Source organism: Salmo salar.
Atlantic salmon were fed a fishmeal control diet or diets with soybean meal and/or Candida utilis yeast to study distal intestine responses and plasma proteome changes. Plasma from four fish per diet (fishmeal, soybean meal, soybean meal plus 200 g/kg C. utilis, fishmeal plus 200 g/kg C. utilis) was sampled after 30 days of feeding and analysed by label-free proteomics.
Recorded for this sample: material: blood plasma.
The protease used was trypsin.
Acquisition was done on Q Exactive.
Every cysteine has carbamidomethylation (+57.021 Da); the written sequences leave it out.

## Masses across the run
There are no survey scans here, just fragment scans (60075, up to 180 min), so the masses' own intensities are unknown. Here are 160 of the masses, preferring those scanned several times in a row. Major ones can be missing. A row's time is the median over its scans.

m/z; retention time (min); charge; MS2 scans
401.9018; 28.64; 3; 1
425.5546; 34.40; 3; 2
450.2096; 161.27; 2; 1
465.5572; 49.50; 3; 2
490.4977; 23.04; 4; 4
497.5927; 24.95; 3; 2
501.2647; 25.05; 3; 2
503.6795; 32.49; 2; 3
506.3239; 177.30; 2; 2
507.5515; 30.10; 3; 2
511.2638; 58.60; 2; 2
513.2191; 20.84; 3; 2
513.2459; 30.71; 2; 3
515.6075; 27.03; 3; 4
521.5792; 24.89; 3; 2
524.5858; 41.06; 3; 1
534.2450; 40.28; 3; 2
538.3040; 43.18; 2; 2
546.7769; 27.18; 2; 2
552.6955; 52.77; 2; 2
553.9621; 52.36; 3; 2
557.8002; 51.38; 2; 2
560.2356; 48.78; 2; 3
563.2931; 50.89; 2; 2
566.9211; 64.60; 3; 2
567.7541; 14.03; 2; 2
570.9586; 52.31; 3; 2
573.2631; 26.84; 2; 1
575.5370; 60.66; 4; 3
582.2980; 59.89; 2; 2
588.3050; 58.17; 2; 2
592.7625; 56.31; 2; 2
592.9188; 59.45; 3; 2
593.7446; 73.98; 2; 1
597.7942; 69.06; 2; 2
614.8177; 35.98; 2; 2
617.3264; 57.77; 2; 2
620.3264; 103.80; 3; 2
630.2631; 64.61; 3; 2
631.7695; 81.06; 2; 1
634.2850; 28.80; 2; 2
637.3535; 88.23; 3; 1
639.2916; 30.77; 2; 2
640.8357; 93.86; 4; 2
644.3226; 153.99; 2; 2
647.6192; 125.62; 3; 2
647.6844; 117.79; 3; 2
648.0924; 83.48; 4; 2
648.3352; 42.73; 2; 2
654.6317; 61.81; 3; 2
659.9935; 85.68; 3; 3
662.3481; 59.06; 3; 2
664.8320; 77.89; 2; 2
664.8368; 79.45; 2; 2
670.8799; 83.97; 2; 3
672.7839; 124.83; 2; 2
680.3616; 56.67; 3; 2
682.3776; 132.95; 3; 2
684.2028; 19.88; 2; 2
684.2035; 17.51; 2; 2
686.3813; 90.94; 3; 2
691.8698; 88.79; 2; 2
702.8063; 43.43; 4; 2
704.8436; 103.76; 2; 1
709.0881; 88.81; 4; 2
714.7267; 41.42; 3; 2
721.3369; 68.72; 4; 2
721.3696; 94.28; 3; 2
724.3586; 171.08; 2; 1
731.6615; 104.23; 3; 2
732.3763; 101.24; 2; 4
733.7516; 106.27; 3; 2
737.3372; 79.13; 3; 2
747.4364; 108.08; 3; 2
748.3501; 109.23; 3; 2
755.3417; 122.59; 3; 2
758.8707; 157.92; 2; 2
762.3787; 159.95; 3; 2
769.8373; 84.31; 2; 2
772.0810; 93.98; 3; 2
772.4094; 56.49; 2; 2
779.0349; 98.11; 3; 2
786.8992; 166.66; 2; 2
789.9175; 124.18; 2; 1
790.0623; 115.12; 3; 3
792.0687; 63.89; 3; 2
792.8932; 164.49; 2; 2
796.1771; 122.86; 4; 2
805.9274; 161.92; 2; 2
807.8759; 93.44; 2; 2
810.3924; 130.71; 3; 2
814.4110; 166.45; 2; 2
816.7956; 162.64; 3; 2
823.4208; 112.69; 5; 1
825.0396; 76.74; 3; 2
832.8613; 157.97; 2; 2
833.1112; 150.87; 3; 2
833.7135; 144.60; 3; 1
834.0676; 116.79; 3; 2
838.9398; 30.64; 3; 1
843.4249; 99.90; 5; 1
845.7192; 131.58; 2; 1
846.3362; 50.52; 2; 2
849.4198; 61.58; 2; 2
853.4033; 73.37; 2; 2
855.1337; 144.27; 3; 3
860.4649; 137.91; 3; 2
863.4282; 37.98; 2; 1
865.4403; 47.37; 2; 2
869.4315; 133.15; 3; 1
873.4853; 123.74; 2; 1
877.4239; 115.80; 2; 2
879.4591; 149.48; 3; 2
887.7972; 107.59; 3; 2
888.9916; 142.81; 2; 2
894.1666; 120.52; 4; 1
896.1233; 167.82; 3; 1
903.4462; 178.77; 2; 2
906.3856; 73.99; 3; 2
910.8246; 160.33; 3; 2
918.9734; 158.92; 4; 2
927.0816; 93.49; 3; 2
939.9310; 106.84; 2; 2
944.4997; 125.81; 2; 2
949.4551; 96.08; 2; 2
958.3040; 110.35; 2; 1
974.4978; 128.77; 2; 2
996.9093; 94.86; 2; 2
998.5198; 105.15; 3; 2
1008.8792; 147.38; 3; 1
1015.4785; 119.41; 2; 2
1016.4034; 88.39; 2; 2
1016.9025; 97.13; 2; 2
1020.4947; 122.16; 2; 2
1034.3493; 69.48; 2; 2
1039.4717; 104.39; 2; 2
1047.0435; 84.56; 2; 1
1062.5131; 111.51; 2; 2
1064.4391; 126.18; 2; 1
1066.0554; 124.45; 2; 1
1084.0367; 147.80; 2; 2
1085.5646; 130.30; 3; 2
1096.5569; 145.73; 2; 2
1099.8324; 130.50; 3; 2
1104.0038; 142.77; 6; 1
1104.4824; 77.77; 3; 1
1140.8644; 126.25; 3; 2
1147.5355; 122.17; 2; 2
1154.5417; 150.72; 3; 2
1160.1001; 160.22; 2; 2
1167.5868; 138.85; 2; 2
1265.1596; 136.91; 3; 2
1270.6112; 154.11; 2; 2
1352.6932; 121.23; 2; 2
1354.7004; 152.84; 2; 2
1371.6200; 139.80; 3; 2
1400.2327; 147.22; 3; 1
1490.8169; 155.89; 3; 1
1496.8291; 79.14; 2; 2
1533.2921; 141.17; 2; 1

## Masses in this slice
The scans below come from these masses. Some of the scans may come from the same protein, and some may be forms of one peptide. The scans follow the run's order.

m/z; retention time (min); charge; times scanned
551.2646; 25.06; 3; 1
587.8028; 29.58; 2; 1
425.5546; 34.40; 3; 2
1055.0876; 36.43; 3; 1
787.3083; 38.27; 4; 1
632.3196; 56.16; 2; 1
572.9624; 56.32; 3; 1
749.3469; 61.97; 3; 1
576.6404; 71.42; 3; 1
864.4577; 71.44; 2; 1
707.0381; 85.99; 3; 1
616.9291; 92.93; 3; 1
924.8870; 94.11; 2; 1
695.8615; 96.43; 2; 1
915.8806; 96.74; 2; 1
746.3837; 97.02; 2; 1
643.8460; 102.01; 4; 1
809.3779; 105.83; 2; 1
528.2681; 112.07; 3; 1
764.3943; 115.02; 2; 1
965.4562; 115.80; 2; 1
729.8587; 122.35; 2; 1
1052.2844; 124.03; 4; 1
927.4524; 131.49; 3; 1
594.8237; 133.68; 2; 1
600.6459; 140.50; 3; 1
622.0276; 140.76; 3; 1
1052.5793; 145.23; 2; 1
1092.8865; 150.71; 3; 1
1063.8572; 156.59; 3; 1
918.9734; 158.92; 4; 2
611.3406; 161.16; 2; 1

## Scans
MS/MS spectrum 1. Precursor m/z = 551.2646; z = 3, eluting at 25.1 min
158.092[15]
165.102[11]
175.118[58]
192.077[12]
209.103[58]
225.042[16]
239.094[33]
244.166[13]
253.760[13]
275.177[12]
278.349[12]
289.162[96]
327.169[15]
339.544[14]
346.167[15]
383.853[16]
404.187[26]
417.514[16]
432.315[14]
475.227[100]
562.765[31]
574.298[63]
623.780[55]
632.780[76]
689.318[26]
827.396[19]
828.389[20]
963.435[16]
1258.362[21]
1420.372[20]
Peptide: unidentified

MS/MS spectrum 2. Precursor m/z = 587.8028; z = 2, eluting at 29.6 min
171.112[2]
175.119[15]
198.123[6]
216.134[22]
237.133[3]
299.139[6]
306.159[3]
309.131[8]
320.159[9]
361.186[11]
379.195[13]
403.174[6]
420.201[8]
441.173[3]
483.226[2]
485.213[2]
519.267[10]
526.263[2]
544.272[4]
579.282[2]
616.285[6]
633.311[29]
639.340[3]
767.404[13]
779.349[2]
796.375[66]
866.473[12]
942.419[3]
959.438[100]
Peptide: NGHVQLSTYR (99%)
From: Complement component C9 (c9, A0A1S3LT49)
Annotation:
y(1) 175.119
y(4) 526.263
y(5) 639.340
y(6) 767.404
y(7) 866.473
b(3) 309.131
p-NH3^2 579.282

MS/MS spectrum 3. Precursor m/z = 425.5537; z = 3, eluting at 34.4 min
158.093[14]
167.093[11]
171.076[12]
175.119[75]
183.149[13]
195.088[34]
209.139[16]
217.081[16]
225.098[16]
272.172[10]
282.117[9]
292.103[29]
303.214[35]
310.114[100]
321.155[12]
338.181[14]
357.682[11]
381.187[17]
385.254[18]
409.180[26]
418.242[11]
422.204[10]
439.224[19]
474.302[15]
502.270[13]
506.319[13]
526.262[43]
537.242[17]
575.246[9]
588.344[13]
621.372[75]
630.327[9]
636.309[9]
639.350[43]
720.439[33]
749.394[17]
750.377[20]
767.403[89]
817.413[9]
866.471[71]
Against scan 2, the neutral mass is about 100.05 Da heavier. The peaks in common include scan 2's y(1), y(4), y(5), y(6) and y(7). Moved by the same mass: scan 2's b(3) to 409.180 (b(4) here).
Peptide: VN[+0.9840]GHVQLSTYR (95%)
From: Complement component C9 (c9, A0A1S3LT49)
Annotation:
y(1) 175.119
y(2) 338.181
y(3) 439.224
y(4) 526.262
y(5) 639.350
y(6) 767.403
y(7) 866.471
y(8)^2 502.270
b(4) 409.180
b(6) 636.309
b(7) 749.394
y(1)-NH3 158.093
y(2)-NH3 321.155
y(3)-NH3 422.204
y(6)-NH3 750.377
a(4) 381.187
GH-CO internal 167.093
GH internal 195.088
N[+0.9840]GH internal 310.114

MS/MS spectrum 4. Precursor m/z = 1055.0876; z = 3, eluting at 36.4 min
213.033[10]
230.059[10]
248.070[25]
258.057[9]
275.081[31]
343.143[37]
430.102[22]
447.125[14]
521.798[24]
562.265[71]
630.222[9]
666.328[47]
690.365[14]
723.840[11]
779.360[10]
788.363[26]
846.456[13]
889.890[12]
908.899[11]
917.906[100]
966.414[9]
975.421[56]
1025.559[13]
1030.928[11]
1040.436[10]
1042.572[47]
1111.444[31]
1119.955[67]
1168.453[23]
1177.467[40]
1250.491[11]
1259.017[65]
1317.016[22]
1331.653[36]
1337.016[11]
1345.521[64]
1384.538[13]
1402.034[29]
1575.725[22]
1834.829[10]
Peptide: LSCNGDYDCEDGSDEDCEPVRKPCGTK (99%)
From: Complement component C9 (c9, A0A1S3LT49)
Annotation:
y(5) 562.265
y(6) 690.365
y(7) 846.456
y(9) 1042.572
y(9)^2 521.798
y(11) 1331.653
y(11)^2 666.328
y(12)^2 723.840
y(13) 1575.725
y(13)^2 788.363
y(16) 1834.829
y(16)^2 917.906
y(17)^2 975.421
y(19)^2 1119.955
y(20)^2 1177.467
y(21)^2 1259.017
y(24)^2 1402.034
y(9)-NH3 1025.559
y(13)-H2O^2 779.360
y(16)-H2O^2 908.899
y(17)-H2O^2 966.414
y(18)-H2O^2 1030.928
y(19)-NH3^2 1111.444
y(20)-H2O^2 1168.453
y(21)-NH3^2 1250.491
b(3)-H2O 343.143
b(6)-NH3 630.222
SC-H2O internal 230.059
SC internal 248.070
CN internal 275.081
CNGD internal 447.125

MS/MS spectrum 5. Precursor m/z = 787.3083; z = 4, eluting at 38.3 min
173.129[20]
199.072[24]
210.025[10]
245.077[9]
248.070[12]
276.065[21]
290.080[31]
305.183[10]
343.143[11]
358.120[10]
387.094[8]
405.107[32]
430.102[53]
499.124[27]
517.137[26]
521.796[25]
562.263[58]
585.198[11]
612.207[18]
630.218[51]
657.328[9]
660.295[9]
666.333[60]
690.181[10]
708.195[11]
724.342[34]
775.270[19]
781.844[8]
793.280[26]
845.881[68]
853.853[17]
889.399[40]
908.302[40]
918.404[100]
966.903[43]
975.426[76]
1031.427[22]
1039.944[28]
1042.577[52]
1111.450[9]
Peptide: LSCN[-17.0265]GDYDCEDGSDEDCEPVRKPCGTK (35%); or anything else (65%)
From: Complement component C9 (c9, A0A1S3LT49), if the peptide is right
Annotation:
y(3) 305.183
y(5) 562.263
y(9) 1042.577
y(9)^2 521.796
y(11)^2 666.333
y(14)^2 845.881
y(15)^2 889.399
y(17)^2 975.426
y(18)^2 1039.944
b(6) 630.218
b(7) 793.280
b(8) 908.302
y(11)-H2O^2 657.328
y(17)-NH3^2 966.903
y(18)-NH3^2 1031.427
y(19)-NH3^2 1111.450
b(3)-H2O 343.143
b(6)-H2O 612.207
b(7)-H2O 775.270
a(2) 173.129
ED internal 245.077
SC internal 248.070
DC internal 276.065
CE internal 290.080
DCE-H2O internal 387.094
DCE internal 405.107
CN[-17.0265]GD internal 430.102

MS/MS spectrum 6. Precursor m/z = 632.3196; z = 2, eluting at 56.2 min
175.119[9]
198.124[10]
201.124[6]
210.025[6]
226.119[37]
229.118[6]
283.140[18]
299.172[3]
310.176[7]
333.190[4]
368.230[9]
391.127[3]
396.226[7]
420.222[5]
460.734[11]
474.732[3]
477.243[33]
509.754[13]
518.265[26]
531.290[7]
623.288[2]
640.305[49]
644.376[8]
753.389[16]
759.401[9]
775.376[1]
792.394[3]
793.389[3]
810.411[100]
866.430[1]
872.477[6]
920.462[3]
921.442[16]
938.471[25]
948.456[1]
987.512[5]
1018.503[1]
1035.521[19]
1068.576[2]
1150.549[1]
Peptide: LDPQGLYGSASR (75%); or anything else (25%)
Annotation:
y(1) 175.119
y(3) 333.190
y(4) 420.222
y(5) 477.243
y(6) 640.305
y(7) 753.389
y(8) 810.411
y(9) 938.471
y(10) 1035.521
y(10)^2 518.265
y(11) 1150.549
b(2) 229.118
y(8)-H2O 792.394
y(8)-NH3 793.389
y(9)-H2O 920.462
y(9)-NH3 921.442
y(9)-H2O^2 460.734
y(10)-NH3 1018.503
y(10)-NH3^2 509.754
a(2) 201.124
PQ-CO internal 198.124
PQ internal 226.119
PQG internal 283.140
QGL internal 299.172
PQGL internal 396.226

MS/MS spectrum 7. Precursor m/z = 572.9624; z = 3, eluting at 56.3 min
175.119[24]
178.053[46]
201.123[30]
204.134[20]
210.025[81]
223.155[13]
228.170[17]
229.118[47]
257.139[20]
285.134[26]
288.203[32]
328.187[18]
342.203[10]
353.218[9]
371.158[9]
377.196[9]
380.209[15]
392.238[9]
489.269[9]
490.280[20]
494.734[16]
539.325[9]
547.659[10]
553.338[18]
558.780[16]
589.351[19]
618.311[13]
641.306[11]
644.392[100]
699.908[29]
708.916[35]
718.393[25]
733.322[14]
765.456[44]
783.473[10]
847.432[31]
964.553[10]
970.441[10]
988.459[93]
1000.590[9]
Peptide: HFLQDTKEEVLMAR (99%)
From: Beta-Ala-His dipeptidase (CNDP1, B5X118)
Annotation:
y(1) 175.119
y(3) 377.196
y(4) 490.280
y(5) 589.351
y(6) 718.393
y(7) 847.432
b(2) 285.134
b(5) 641.306
b(3)-H2O 380.209
a(2) 257.139
EVL internal 342.203

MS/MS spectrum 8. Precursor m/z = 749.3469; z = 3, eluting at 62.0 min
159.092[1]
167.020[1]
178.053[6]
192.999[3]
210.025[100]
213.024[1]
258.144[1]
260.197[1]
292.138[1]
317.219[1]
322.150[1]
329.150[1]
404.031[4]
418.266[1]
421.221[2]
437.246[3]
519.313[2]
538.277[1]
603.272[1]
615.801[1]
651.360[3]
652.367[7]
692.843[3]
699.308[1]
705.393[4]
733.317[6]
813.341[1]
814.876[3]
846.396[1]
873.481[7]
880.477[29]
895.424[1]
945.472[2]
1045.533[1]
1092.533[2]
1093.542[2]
Peptide: HTTVMENTDGNGDPAWTTGLK picked at isotope +1 (85%); or anything else (15%)
From: Serotransferrin (meltf, A0A1S3KL73)
Annotation:
y(2) 260.197
y(3) 317.219
y(4) 418.266
y(5) 519.313
y(6) 705.393
y(8) 873.481
y(8)^2 437.246
y(10) 1045.533
b(6) 699.308
b(3)-H2O 322.150
b(4)-H2O 421.221
Imm-W 159.092

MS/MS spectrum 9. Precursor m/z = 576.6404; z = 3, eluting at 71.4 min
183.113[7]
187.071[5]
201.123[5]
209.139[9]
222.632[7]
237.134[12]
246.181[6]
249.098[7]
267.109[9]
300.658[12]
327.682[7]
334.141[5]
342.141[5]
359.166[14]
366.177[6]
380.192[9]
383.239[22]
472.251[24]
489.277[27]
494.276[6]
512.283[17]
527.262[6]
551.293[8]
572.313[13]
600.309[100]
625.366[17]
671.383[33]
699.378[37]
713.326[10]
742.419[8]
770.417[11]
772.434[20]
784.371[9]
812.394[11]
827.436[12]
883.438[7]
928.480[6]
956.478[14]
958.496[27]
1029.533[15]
Peptide: SRDLQVAGEFLEHVK (99%)
From: Complement component C9 (c9, A0A1S3LT49)
Annotation:
y(2) 246.181
y(3) 383.239
y(4) 512.283
y(5) 625.366
y(6) 772.434
y(8) 958.496
y(9) 1029.533
b(3) 359.166
b(4) 472.251
b(5) 600.309
b(5)^2 300.658
b(6) 699.378
b(7) 770.417
b(8) 827.436
b(9) 956.478
y(4)-H2O 494.276
b(3)-NH3 342.141
a(5) 572.313
a(6) 671.383
a(7) 742.419
a(9) 928.480
GE internal 187.071
HV-CO internal 209.139
HV internal 237.134
EH-H2O internal 249.098
EH internal 267.109
GEF internal 334.141
EHV internal 366.177
LEH internal 380.192
FLEH internal 527.262

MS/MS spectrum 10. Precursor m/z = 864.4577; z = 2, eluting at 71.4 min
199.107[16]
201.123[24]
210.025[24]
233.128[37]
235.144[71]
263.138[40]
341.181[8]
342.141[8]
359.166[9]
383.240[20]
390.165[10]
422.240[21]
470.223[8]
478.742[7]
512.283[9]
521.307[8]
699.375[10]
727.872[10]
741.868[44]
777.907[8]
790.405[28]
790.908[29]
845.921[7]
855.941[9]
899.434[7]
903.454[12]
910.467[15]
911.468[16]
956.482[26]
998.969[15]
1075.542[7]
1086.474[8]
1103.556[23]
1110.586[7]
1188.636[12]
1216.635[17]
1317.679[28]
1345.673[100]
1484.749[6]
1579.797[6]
Same neutral mass as scan 9, in a different charge state and at about the same time. Shared peaks include scan 9's b(3), b(6), b(9), y(3) and y(4).
Peptide: SRDLQVAGEFLEHVK (99%)
From: Complement component C9 (c9, A0A1S3LT49)
Annotation:
y(3) 383.240
y(4) 512.283
b(3) 359.166
b(6) 699.375
b(9) 956.482
b(9)^2 478.742
b(10) 1103.556
b(11) 1216.635
b(12) 1345.673
b(13)^2 741.868
y(10)-H2O 1110.586
b(3)-NH3 342.141
b(9)-NH3^2 470.223
a(11) 1188.636
a(12) 1317.679
p-NH3^2 855.941

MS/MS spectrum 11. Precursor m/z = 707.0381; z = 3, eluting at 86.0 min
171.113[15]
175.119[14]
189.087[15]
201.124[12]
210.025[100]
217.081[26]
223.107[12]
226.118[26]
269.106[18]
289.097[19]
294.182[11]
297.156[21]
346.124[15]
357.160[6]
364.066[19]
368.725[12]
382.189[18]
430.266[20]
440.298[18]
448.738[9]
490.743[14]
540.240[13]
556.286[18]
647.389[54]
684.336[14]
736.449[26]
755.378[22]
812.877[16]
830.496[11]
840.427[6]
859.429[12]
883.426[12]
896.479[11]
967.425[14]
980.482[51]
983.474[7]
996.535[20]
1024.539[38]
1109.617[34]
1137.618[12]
Peptide: GLIRPAQCQIPQAAGDFFK picked at isotope +2 (99%)
From: Serotransferrin (meltf, A0A1S3KL73)
Annotation:
y(2) 294.182
y(4) 556.286
y(6) 684.336
y(7) 755.378
y(8) 883.426
y(9) 980.482
y(9)^2 490.743
b(2) 171.113
b(4) 440.298
b(7) 736.449
b(7)^2 368.725
b(8) 896.479
b(8)^2 448.738
b(9) 1024.539
b(10) 1137.618
a(9) 996.535
PAQ internal 297.156
PQAAGD internal 540.240

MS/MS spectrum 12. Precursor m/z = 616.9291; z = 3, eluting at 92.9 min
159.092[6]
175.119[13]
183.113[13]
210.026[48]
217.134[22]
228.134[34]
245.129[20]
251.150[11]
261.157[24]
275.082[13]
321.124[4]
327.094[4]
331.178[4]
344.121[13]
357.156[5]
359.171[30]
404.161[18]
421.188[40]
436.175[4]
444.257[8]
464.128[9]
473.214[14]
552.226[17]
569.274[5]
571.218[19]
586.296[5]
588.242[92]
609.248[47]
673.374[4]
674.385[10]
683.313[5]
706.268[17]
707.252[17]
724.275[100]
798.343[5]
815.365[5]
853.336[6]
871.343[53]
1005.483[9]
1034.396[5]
Peptide: INPFNNDYFN[+0.9840]GMCNK (99%)
From: Complement component C9 (c9, A0A1S3LT49)
Annotation:
y(2) 261.157
y(3) 421.188
y(4) 552.226
y(5) 609.248
y(6) 724.275
y(7) 871.343
y(7)^2 436.175
y(8) 1034.396
b(2) 228.134
b(5) 586.296
b(7) 815.365
y(3)-NH3 404.161
y(6)-NH3 707.252
b(5)-NH3 569.274
b(6)-NH3 683.313
b(7)-NH3 798.343
PF-CO internal 217.134
PF internal 245.129
CN internal 275.082
NND internal 344.121
NPF internal 359.171
N[+0.9840]GMC internal 464.128
NPFN internal 473.214
PFNND internal 588.242

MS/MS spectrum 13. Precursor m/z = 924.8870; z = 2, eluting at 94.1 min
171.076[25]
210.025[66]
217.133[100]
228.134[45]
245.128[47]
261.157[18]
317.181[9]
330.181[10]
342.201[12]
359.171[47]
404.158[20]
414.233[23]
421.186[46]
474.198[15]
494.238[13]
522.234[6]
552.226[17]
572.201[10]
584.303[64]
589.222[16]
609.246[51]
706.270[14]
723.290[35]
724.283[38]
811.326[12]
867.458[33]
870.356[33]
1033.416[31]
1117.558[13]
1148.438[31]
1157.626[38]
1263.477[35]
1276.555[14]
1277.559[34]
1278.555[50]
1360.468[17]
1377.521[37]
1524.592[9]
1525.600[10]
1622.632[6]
Same neutral mass as scan 12, in a different charge state. A modification may sit on another residue here, which would move the fragments between the two sites. The peaks in common include scan 12's b(2), y(2), y(3), y(4) and y(5).
Peptide: INPFNN[+0.9840]DYFNGMCNK (95%)
From: Complement component C9 (c9, A0A1S3LT49)
Annotation:
y(2) 261.157
y(3) 421.186
y(4) 552.226
y(5) 609.246
y(6) 723.290
y(7) 870.356
y(8) 1033.416
y(9) 1148.438
y(10) 1263.477
y(11) 1377.521
y(12) 1524.592
y(13)^2 811.326
b(2) 228.134
y(3)-NH3 404.158
y(6)-NH3 706.270
NPF internal 359.171
PFNN[+0.9840] internal 474.198
PFNN[+0.9840]D internal 589.222
y(12) 13C 1525.600

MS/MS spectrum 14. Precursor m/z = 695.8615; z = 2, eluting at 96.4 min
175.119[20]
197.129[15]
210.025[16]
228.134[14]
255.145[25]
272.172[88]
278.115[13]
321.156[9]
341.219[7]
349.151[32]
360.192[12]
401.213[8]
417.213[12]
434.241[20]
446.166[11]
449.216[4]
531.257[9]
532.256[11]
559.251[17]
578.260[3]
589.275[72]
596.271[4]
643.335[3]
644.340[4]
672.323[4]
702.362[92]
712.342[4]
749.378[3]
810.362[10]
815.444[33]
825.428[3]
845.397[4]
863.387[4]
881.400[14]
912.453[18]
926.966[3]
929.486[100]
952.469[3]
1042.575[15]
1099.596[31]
Peptide: AGYGINILGMEPR (99%)
From: Complement component C9 (c9, A0A1S3LT49)
Annotation:
y(1) 175.119
y(2) 272.172
y(3) 401.213
y(4) 532.256
y(5) 589.275
y(6) 702.362
y(7) 815.444
y(8) 929.486
y(9) 1042.575
y(10) 1099.596
b(4) 349.151
y(2)-NH3 255.145
y(8)-NH3 912.453
b(6)-NH3 559.251
a(4) 321.156
IN internal 228.134
GYG internal 278.115
INI internal 341.219

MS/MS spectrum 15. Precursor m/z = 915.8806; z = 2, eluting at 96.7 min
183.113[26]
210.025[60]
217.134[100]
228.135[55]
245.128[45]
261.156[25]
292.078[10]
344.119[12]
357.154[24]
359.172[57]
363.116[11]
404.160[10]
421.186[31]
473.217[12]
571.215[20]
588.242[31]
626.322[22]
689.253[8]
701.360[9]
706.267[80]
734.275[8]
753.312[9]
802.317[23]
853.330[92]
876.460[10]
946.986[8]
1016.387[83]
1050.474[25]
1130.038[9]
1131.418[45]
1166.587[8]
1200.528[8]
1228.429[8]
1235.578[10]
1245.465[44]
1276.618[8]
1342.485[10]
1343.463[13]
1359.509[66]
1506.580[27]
Relative to scan 13, the neutral mass is about 18.01 Da lighter. Shared peaks include that scan's b(2), y(2) and y(3). Moved by the same mass, divided by the ion's charge: that scan's y(10) to 1245.465, y(11) to 1359.509, y(12) to 1506.580, y(13)^2 to 802.317.
Peptide: INPFNNDYFN[-17.0265]GMCNK (70%); or anything else (30%)
From: Complement component C9 (c9, A0A1S3LT49), if the peptide is right
Annotation:
y(2) 261.156
y(3) 421.186
y(6) 706.267
y(7) 853.330
y(8) 1016.387
y(9) 1131.418
y(10) 1245.465
y(11) 1359.509
y(12) 1506.580
y(13)^2 802.317
b(2) 228.135
y(3)-NH3 404.160
y(10)-NH3 1228.429
y(11)-NH3 1342.485
PF-CO internal 217.134
PF internal 245.128
MC internal 292.078
NND internal 344.119
NPF internal 359.172
NPFN internal 473.217
PFNND internal 588.242

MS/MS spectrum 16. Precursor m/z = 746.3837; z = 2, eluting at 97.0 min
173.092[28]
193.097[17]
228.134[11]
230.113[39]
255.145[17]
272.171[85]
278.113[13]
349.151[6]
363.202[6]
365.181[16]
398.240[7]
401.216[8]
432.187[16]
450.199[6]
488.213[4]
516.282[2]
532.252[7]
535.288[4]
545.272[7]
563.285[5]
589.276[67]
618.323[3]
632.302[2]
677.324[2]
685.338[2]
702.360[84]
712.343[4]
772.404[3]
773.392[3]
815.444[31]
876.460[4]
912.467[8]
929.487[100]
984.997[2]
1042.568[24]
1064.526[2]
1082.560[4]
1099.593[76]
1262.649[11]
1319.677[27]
Relative to scan 14, the neutral mass is about 101.04 Da heavier. The peaks in common include scan 14's y(3), y(4), y(5), y(6), y(7), y(8), y(9) and y(10). Moved by the same mass: that scan's b(4) to 450.199 (b(5) here).
Peptide: TAGYGINILGMEPR (99%)
From: Complement component C9 (c9, A0A1S3LT49)
Annotation:
y(2) 272.171
y(3) 401.216
y(4) 532.252
y(5) 589.276
y(6) 702.360
y(7) 815.444
y(8) 929.487
y(9) 1042.568
y(10) 1099.593
y(11) 1262.649
y(12) 1319.677
b(2) 173.092
b(3) 230.113
b(5) 450.199
b(6) 563.285
b(7) 677.324
y(2)-NH3 255.145
y(6)-NH3 685.338
y(8)-NH3 912.467
y(10)-NH3 1082.560
b(5)-H2O 432.187
b(6)-H2O 545.272
b(8)-H2O 772.404
a(6) 535.288
IN internal 228.134
GYG internal 278.113
AGYG internal 349.151
GINI internal 398.240

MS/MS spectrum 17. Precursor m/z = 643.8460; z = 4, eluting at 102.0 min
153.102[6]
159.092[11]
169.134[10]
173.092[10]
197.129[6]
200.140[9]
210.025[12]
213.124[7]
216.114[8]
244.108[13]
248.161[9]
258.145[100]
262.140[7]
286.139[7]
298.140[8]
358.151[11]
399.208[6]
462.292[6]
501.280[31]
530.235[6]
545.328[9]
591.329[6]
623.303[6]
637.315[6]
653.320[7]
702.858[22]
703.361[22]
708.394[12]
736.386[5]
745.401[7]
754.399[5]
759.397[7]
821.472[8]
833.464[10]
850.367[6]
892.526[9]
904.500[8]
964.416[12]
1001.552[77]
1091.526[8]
Peptide: VPSHAVMVRPDTNIYALYGLLDK (90%)
From: Serotransferrin (meltf, A0A1S3KL73)
Annotation:
y(2) 262.140
y(5) 545.328
y(6) 708.394
y(7) 821.472
y(8) 892.526
b(2) 197.129
b(6) 591.329
b(13)^2 702.858
b(14)^2 759.397
b(12)-NH3^2 637.315
a(2) 169.134
b(13)^2 13C 703.361

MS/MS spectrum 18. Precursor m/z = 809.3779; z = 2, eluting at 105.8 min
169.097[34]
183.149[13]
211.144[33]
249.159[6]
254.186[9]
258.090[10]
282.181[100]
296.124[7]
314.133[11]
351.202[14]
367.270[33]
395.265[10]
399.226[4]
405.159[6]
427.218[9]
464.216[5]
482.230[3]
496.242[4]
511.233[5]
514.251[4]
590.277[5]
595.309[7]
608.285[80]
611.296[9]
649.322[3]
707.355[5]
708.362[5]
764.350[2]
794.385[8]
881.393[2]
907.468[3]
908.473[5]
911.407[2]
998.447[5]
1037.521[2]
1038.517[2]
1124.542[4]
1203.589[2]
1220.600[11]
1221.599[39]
Peptide: LYDNISFDLEEMK picked at isotope +1 (70%); or anything else (30%)
From: Beta-Ala-His dipeptidase (CNDP1, B5X118), if the peptide is right
Annotation:
y(5) 649.322
y(6) 764.350
y(7) 911.407
y(8) 998.447
a(2) 249.159

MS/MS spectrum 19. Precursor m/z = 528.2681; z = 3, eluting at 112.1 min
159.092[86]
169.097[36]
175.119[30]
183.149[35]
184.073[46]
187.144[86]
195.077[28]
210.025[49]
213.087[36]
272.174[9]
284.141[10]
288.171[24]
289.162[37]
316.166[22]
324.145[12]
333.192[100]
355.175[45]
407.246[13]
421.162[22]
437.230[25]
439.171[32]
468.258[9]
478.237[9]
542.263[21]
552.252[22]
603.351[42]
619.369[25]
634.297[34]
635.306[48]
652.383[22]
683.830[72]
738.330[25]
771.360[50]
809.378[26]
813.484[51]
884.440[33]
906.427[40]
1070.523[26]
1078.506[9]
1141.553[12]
Peptide: ETLPAWLHWDWK picked at isotope +1 (99%)
From: Dystroglycan 1 (dag1, A0A1S3P849)
Annotation:
y(2) 333.192
y(4) 634.297
y(5) 771.360
y(6) 884.440
y(7) 1070.523
y(8) 1141.553
y(2)-NH3 316.166
b(2)-H2O 213.087
PAW internal 355.175
WLH internal 437.230
HWD internal 439.171
LPAW internal 468.258
LHWD internal 552.252
Imm-W 159.092
y(4) 13C 635.306

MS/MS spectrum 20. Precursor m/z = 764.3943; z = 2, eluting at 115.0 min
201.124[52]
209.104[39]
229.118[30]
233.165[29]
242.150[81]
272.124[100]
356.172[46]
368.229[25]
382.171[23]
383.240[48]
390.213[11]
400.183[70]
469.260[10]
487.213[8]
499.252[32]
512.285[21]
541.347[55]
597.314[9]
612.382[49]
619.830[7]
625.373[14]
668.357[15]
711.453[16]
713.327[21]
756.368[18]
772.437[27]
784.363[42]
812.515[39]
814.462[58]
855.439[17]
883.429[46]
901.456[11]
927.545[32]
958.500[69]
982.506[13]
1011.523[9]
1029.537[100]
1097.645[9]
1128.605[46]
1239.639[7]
Against scan 9, this peptide measures about 200.13 Da lighter. Recurring here: scan 9's y(3), y(4), y(5), y(6), y(8) and y(9). Moved by the same mass: that scan's b(4) to 272.124 (b(2) here), b(5) to 400.183 (b(3) here), b(6) to 499.252 (b(4) here).
Peptide: [+43.0058]-DLQVAGEFLEHVK (55%); or anything else (45%)
From: Complement component C9 (c9, A0A1S3LT49), if the peptide is right
Annotation:
y(3) 383.240
y(4) 512.285
y(5) 625.373
y(6) 772.437
y(8) 958.500
y(9) 1029.537
y(10) 1128.605
b(2) 272.124
b(3) 400.183
b(4) 499.252
y(9)-H2O 1011.523
y(11)-NH3 1239.639
y(11)-H2O^2 619.830
b(3)-H2O 382.171
LQ internal 242.150

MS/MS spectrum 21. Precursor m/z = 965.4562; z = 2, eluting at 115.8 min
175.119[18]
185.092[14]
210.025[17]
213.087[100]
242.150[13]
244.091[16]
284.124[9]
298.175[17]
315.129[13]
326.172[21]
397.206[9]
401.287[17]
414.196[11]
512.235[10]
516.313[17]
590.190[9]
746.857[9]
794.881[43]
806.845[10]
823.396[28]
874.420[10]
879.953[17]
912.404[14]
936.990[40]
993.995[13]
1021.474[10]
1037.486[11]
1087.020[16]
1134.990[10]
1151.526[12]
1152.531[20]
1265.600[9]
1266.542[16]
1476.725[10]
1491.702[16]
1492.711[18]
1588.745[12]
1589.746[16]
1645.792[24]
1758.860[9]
Peptide: none found

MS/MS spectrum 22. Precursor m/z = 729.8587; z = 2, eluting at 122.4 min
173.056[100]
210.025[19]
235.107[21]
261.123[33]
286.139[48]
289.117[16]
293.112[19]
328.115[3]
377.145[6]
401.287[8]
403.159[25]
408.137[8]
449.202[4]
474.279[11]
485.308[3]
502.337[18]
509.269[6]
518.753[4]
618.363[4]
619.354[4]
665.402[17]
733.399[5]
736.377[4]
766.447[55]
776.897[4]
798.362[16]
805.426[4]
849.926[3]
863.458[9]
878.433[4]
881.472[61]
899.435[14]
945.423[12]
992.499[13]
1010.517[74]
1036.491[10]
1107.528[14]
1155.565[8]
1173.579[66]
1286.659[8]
Peptide: [+43.0058]-EIYEDTYTLLR (90%)
From: Complement component C9 (c9, A0A1S3LT49)
Annotation:
y(3) 401.287
y(4) 502.337
y(5) 665.402
y(6) 766.447
y(7) 881.472
y(8) 1010.517
y(9) 1173.579
y(10) 1286.659
b(1) 173.056
b(2) 286.139
b(3) 449.202
y(4)-NH3 485.308
y(7)-H2O 863.458
y(8)-H2O 992.499
y(9)-H2O 1155.565
YE internal 293.112
YED internal 408.137

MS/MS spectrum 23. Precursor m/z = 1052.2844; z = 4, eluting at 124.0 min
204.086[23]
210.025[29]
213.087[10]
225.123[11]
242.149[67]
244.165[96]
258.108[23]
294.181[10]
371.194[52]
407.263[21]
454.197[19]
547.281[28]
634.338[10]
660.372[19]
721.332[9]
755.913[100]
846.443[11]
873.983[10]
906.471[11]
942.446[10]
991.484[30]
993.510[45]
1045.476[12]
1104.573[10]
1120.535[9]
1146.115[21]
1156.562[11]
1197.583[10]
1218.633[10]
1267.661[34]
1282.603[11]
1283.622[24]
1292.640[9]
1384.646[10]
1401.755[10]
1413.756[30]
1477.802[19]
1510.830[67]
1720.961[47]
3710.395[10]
Peptide: IQEMGGTVEFADVGTHQLPSGETVPLPPVILAEFERDPK picked at isotope +2 (40%); or IQEMGGTVEFADVGTHQ[+0.9840]LPSGETVPLPPVILAEFERDPK picked at isotope +1 (20%); or anything else (40%)
The 1 Da shift has two readings: isotope or deamidation.
From: Beta-Ala-His dipeptidase (CNDP1, B5X118), if the peptide is right
Annotation, taking the likeliest candidate:
y(2) 244.165
y(8) 991.484
y(9) 1104.573
y(12) 1413.756
y(13) 1510.830
y(13)^2 755.913
y(15) 1720.961
y(21)^2 1146.115
b(2) 242.149
b(3) 371.194
b(2)-NH3 225.123
b(25)-NH3^2 1282.603
DP internal 213.087
QE internal 258.108
PPV internal 294.181
VPLP internal 407.263

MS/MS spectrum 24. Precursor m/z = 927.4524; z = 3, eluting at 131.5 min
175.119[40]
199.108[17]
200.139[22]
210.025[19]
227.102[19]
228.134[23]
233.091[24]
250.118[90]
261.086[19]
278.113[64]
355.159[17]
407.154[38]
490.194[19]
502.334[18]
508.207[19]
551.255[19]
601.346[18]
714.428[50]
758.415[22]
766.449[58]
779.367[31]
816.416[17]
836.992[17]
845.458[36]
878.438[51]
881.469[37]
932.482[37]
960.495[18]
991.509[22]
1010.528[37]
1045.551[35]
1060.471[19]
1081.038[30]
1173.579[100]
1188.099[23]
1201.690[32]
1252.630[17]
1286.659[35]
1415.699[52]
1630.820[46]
Compared with scan 22, this peptide measures about 1321.63 Da heavier. The peaks in common include that scan's y(4), y(6), y(7), y(8), y(9) and y(10).
Peptide: NYETIAEETVSKEIYEDTYTLLR (99%)
From: Complement component C9 (c9, A0A1S3LT49)
Annotation:
y(1) 175.119
y(4) 502.334
y(6) 766.449
y(7) 881.469
y(8) 1010.528
y(9) 1173.579
y(10) 1286.659
y(11) 1415.699
y(13) 1630.820
b(2) 278.113
b(3) 407.154
b(4) 508.207
b(2)-NH3 261.086
b(4)-H2O 490.194
a(2) 250.118

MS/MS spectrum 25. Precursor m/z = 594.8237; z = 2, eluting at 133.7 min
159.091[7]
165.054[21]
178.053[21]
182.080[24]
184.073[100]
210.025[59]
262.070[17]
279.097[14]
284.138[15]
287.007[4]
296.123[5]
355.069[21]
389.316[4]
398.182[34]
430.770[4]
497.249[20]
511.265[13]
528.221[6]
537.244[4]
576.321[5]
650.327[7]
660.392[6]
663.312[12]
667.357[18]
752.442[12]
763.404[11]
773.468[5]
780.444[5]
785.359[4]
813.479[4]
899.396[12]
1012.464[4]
Peptide: LPWNVGLLNY (99%)
From: Complement component C9 (c9, A0A1S3LT49)
Annotation:
y(1) 182.080
y(2) 296.123
b(4) 511.265
b(6) 667.357
b(7) 780.444
y(2)-NH3 279.097
b(6)-NH3 650.327
b(7)-NH3 763.404
a(7) 752.442
PWN internal 398.182
PWNV internal 497.249
Imm-W 159.091

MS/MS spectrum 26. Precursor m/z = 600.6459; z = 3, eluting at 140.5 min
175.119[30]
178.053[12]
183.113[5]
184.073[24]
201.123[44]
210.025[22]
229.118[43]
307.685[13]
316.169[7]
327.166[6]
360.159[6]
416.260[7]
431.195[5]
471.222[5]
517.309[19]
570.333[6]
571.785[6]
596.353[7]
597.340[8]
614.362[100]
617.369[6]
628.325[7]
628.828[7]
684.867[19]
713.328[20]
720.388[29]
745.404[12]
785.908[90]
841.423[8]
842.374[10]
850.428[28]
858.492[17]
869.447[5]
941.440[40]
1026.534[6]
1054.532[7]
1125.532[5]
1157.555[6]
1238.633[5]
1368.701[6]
Peptide: LMDALKHASNMLGELR picked at isotope +1 (45%); or LDMALKHASNMLGELR picked at isotope +1 (15%); or anything else (40%)
The order of two neighbouring residues is in doubt.
From: Vacuolar protein sorting-associated protein 35 (LOC106587298, A0ABM3E1H7), if the peptide is right
Annotation, taking the likeliest candidate:
y(1) 175.119
y(11)^2 628.325
y(12)^2 684.867
y(13)^2 720.388
b(3) 360.159
b(4) 431.195
y(4)-NH3^2 229.118
y(5)-NH3 570.333
y(11)-NH3 1238.633
y(11)^2 13C 628.828

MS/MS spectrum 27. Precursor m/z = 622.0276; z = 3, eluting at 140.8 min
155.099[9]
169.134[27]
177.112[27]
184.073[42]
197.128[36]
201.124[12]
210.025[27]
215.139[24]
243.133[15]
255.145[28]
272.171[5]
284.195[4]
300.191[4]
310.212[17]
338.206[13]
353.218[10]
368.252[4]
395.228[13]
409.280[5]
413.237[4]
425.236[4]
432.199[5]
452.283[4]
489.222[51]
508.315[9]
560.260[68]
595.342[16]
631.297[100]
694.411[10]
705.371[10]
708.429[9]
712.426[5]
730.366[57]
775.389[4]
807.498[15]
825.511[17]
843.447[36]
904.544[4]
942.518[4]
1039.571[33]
Peptide: ELLGLSLVPVLVAAGCPR (99%)
From: Apolipoprotein F (APOF, B5X1J5)
Annotation:
y(2) 272.171
y(3) 432.199
y(4) 489.222
y(5) 560.260
y(6) 631.297
y(7) 730.366
y(8) 843.447
y(9) 942.518
y(10) 1039.571
b(2) 243.133
b(4) 413.237
b(8) 825.511
y(2)-NH3 255.145
b(3)-H2O 338.206
b(4)-H2O 395.228
b(5)-H2O 508.315
b(6)-H2O 595.342
b(7)-H2O 708.429
b(8)-H2O 807.498
b(9)-H2O 904.544
a(2) 215.139
VP-CO internal 169.134
VP internal 197.128
LS internal 201.124
LLG internal 284.195
SLV internal 300.191
LVP internal 310.212
LVPV internal 409.280

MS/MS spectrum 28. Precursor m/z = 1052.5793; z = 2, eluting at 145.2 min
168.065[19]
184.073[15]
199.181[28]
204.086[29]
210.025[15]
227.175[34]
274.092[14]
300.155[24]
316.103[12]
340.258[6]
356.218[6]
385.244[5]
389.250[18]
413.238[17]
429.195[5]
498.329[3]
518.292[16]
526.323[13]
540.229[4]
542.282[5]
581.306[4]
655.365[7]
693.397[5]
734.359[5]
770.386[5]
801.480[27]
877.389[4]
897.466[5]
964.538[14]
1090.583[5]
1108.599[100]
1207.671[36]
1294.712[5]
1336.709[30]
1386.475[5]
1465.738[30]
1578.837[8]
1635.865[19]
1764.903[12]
Peptide: LIIEGLEEVGSYGLLELTR (99%)
From: Beta-Ala-His dipeptidase (CNDP1, B5X118)
Annotation:
y(3) 389.250
y(4) 518.292
y(7) 801.480
y(8) 964.538
y(10) 1108.599
y(11) 1207.671
y(12) 1336.709
y(13) 1465.738
y(14) 1578.837
y(15) 1635.865
y(16) 1764.903
b(2) 227.175
b(3) 340.258
b(5) 526.323
y(10)-H2O 1090.583
a(2) 199.181
a(5) 498.329
IEG internal 300.155
IIE internal 356.218
IIEG internal 413.238
EGLE internal 429.195

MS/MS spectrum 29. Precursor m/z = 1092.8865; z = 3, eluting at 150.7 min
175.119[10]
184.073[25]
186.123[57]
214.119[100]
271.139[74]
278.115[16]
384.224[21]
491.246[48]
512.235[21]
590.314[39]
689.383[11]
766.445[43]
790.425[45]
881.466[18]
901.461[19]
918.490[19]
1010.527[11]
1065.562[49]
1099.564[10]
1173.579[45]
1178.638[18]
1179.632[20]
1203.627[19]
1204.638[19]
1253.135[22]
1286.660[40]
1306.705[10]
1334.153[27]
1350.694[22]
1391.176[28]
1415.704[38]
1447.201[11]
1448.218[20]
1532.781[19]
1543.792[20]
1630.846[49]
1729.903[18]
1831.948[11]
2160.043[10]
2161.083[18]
Relative to scan 24, this peptide measures about 496.30 Da heavier. Shared peaks include that scan's y(1), y(6), y(7), y(8), y(9), y(10), y(11) and y(13).
Peptide: NVGLLNYETIAEETVSKEIYEDTYTLLR (99%)
From: Complement component C9 (c9, A0A1S3LT49)
Annotation:
y(1) 175.119
y(6) 766.445
y(7) 881.466
y(8) 1010.527
y(9) 1173.579
y(10) 1286.660
y(11) 1415.704
y(12) 1543.792
y(13) 1630.846
y(14) 1729.903
y(18) 2160.043
y(24)^2 1447.201
b(2) 214.119
b(3) 271.139
b(4) 384.224
b(10)-H2O 1099.564
a(2) 186.123
NY internal 278.115

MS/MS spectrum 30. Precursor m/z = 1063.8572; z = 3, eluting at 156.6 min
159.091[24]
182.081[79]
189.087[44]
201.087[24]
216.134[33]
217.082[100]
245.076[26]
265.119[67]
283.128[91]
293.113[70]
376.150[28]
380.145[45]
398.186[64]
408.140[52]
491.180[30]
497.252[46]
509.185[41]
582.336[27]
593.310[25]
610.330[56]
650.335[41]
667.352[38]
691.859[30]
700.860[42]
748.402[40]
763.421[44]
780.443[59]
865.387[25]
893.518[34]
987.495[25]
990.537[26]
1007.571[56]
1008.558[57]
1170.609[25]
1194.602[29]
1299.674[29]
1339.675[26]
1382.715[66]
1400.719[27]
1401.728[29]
Compared with scan 25, this peptide measures about 2000.92 Da heavier. Recurring here: that scan's b(6), b(7) and y(1).
Peptide: LPWNVGLLNYETIAEETVSKEIYEDTY (90%)
From: Complement component C9 (c9, A0A1S3LT49)
Annotation:
y(1) 182.081
y(2) 283.128
b(5) 610.330
b(6) 667.352
b(7) 780.443
b(8) 893.518
b(9) 1007.571
b(10) 1170.609
b(11) 1299.674
b(12) 1400.719
y(2)-H2O 265.119
y(3)-H2O 380.145
y(4)-H2O 509.185
b(5)-NH3 593.310
b(6)-NH3 650.335
b(7)-NH3 763.421
b(9)-NH3 990.537
b(12)-H2O 1382.715
a(5) 582.336
DT-CO internal 189.087
AE internal 201.087
SK internal 216.134
DT internal 217.082
ED internal 245.076
YE internal 293.113
YED internal 408.140
PWNV internal 497.252
Imm-W 159.091
b(12) 13C 1401.728

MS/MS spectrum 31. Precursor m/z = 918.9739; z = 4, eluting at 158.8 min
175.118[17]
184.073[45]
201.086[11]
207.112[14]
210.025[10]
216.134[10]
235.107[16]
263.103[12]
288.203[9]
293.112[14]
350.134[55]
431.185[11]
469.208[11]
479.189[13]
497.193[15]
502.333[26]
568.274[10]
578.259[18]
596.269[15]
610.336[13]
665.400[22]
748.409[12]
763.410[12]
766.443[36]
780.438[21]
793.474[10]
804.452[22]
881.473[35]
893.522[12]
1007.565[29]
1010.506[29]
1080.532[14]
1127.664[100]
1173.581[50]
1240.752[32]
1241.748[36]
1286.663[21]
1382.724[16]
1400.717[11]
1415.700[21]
Relative to scan 29, the neutral mass is about 396.23 Da heavier. Recurring here: that scan's y(1), y(6), y(7), y(8), y(9), y(10) and y(11). Moved by the same mass: scan 29's b(2) to 610.336 (b(5) here), b(4) to 780.438 (b(7) here).
Peptide: LPWNVGLLNYETIAEETVSKEIYEDTYTLLR (99%)
From: Complement component C9 (c9, A0A1S3LT49)
Annotation:
y(1) 175.118
y(2) 288.203
y(4) 502.333
y(5) 665.400
y(6) 766.443
y(7) 881.473
y(8) 1010.506
y(9) 1173.581
y(10) 1286.663
y(11) 1415.700
y(18)^2 1080.532
b(5) 610.336
b(7) 780.438
b(8) 893.522
b(9) 1007.565
b(12) 1400.717
b(7)-NH3 763.410
AE internal 201.086
SK internal 216.134
YE internal 293.112

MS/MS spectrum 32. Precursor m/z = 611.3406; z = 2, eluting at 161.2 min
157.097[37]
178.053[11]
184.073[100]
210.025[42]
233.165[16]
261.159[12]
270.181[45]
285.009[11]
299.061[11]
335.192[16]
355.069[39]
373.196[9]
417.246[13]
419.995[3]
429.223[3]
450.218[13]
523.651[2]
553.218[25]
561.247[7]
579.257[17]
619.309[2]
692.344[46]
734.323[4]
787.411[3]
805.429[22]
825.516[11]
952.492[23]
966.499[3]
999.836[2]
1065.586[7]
Peptide: [+43.0058]-LLFMKELER (85%); or anything else (15%)
From: Protein salvador homolog 1 isoform X1 (sav1, A0A1S3RCM4)
Annotation:
y(7) 952.492
y(8) 1065.586
b(1) 157.097
b(2) 270.181
b(3) 417.246
b(6) 805.429
b(6)-H2O 787.411

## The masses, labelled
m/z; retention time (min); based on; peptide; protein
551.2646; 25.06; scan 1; unknown; -
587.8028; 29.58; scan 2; NGHVQLSTYR; Complement component C9 (A0A1S3LT49)
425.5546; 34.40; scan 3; VN[+0.9840]GHVQLSTYR; Complement component C9 (A0A1S3LT49)
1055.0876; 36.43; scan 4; LSCNGDYDCEDGSDEDCEPVRKPCGTK; Complement component C9 (A0A1S3LT49)
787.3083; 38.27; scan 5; LSCN[-17.0265]GDYDCEDGSDEDCEPVRKPCGTK (only a guess); Complement component C9 (A0A1S3LT49), if the peptide is right
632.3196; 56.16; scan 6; LDPQGLYGSASR (uncertain); -
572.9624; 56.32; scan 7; HFLQDTKEEVLMAR; CNDP1
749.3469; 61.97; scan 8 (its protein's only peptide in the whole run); HTTVMENTDGNGDPAWTTGLK picked at isotope +1; meltf (rests on one peptide)
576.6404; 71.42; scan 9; SRDLQVAGEFLEHVK; Complement component C9 (A0A1S3LT49)
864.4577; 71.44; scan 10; SRDLQVAGEFLEHVK; Complement component C9 (A0A1S3LT49)
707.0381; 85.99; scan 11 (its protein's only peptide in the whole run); GLIRPAQCQIPQAAGDFFK picked at isotope +2; meltf (rests on one peptide)
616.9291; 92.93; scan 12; INPFNNDYFN[+0.9840]GMCNK; Complement component C9 (A0A1S3LT49)
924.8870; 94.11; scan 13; INPFNN[+0.9840]DYFNGMCNK; Complement component C9 (A0A1S3LT49)
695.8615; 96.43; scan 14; AGYGINILGMEPR; Complement component C9 (A0A1S3LT49)
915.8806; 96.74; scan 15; INPFNNDYFN[-17.0265]GMCNK (uncertain); Complement component C9 (A0A1S3LT49), if the peptide is right
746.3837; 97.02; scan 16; TAGYGINILGMEPR; Complement component C9 (A0A1S3LT49)
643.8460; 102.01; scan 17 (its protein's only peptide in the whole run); VPSHAVMVRPDTNIYALYGLLDK; meltf (rests on one peptide)
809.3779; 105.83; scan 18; LYDNISFDLEEMK picked at isotope +1 (uncertain); CNDP1, if the peptide is right
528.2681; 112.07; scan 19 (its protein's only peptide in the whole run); ETLPAWLHWDWK picked at isotope +1; dag1 (rests on one peptide)
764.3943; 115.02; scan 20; [+43.0058]-DLQVAGEFLEHVK (uncertain); Complement component C9 (A0A1S3LT49), if the peptide is right
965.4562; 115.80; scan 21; unknown; -
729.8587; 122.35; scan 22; [+43.0058]-EIYEDTYTLLR; Complement component C9 (A0A1S3LT49)
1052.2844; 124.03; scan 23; IQEMGGTVEFADVGTHQLPSGETVPLPPVILAEFERDPK picked at isotope +2 (only a guess); CNDP1, if the peptide is right
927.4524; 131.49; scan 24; NYETIAEETVSKEIYEDTYTLLR; Complement component C9 (A0A1S3LT49)
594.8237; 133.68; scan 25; LPWNVGLLNY; Complement component C9 (A0A1S3LT49)
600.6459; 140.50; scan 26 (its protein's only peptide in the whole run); LMDALKHASNMLGELR picked at isotope +1 (only a guess); Vacuolar protein sorting-associated protein 35 (A0ABM3E1H7), if the peptide is right (rests on one peptide)
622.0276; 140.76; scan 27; ELLGLSLVPVLVAAGCPR; APOF
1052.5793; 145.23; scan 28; LIIEGLEEVGSYGLLELTR; CNDP1
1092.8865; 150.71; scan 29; NVGLLNYETIAEETVSKEIYEDTYTLLR; Complement component C9 (A0A1S3LT49)
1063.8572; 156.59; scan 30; LPWNVGLLNYETIAEETVSKEIYEDTY; Complement component C9 (A0A1S3LT49)
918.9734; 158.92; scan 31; LPWNVGLLNYETIAEETVSKEIYEDTYTLLR; Complement component C9 (A0A1S3LT49)
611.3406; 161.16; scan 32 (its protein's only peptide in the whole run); [+43.0058]-LLFMKELER; sav1 (rests on one peptide)

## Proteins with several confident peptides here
- Scans 2, 3, 4, 9, 10, 12, 13, 14, 16, 22, 24, 25, 29, 30 and 31: 13 peptides of Complement component C9 (c9, A0A1S3LT49). These scans cover residues 124-150, 160-188, 200-230, 295-305 and 308-322 of its 602 residues. Scans 5, 15 and 20 may belong here too.
- Scans 7 and 28: 2 peptides of Beta-Ala-His dipeptidase (CNDP1, B5X118). These scans cover residues 158-176 and 292-305 of its 471 residues. Scans 18 and 23 may belong here too.
- Scans 8, 11 and 17: 3 peptides of Serotransferrin (meltf, A0A1S3KL73). These scans cover residues 226-246, 488-506 and 612-634 of its 718 residues.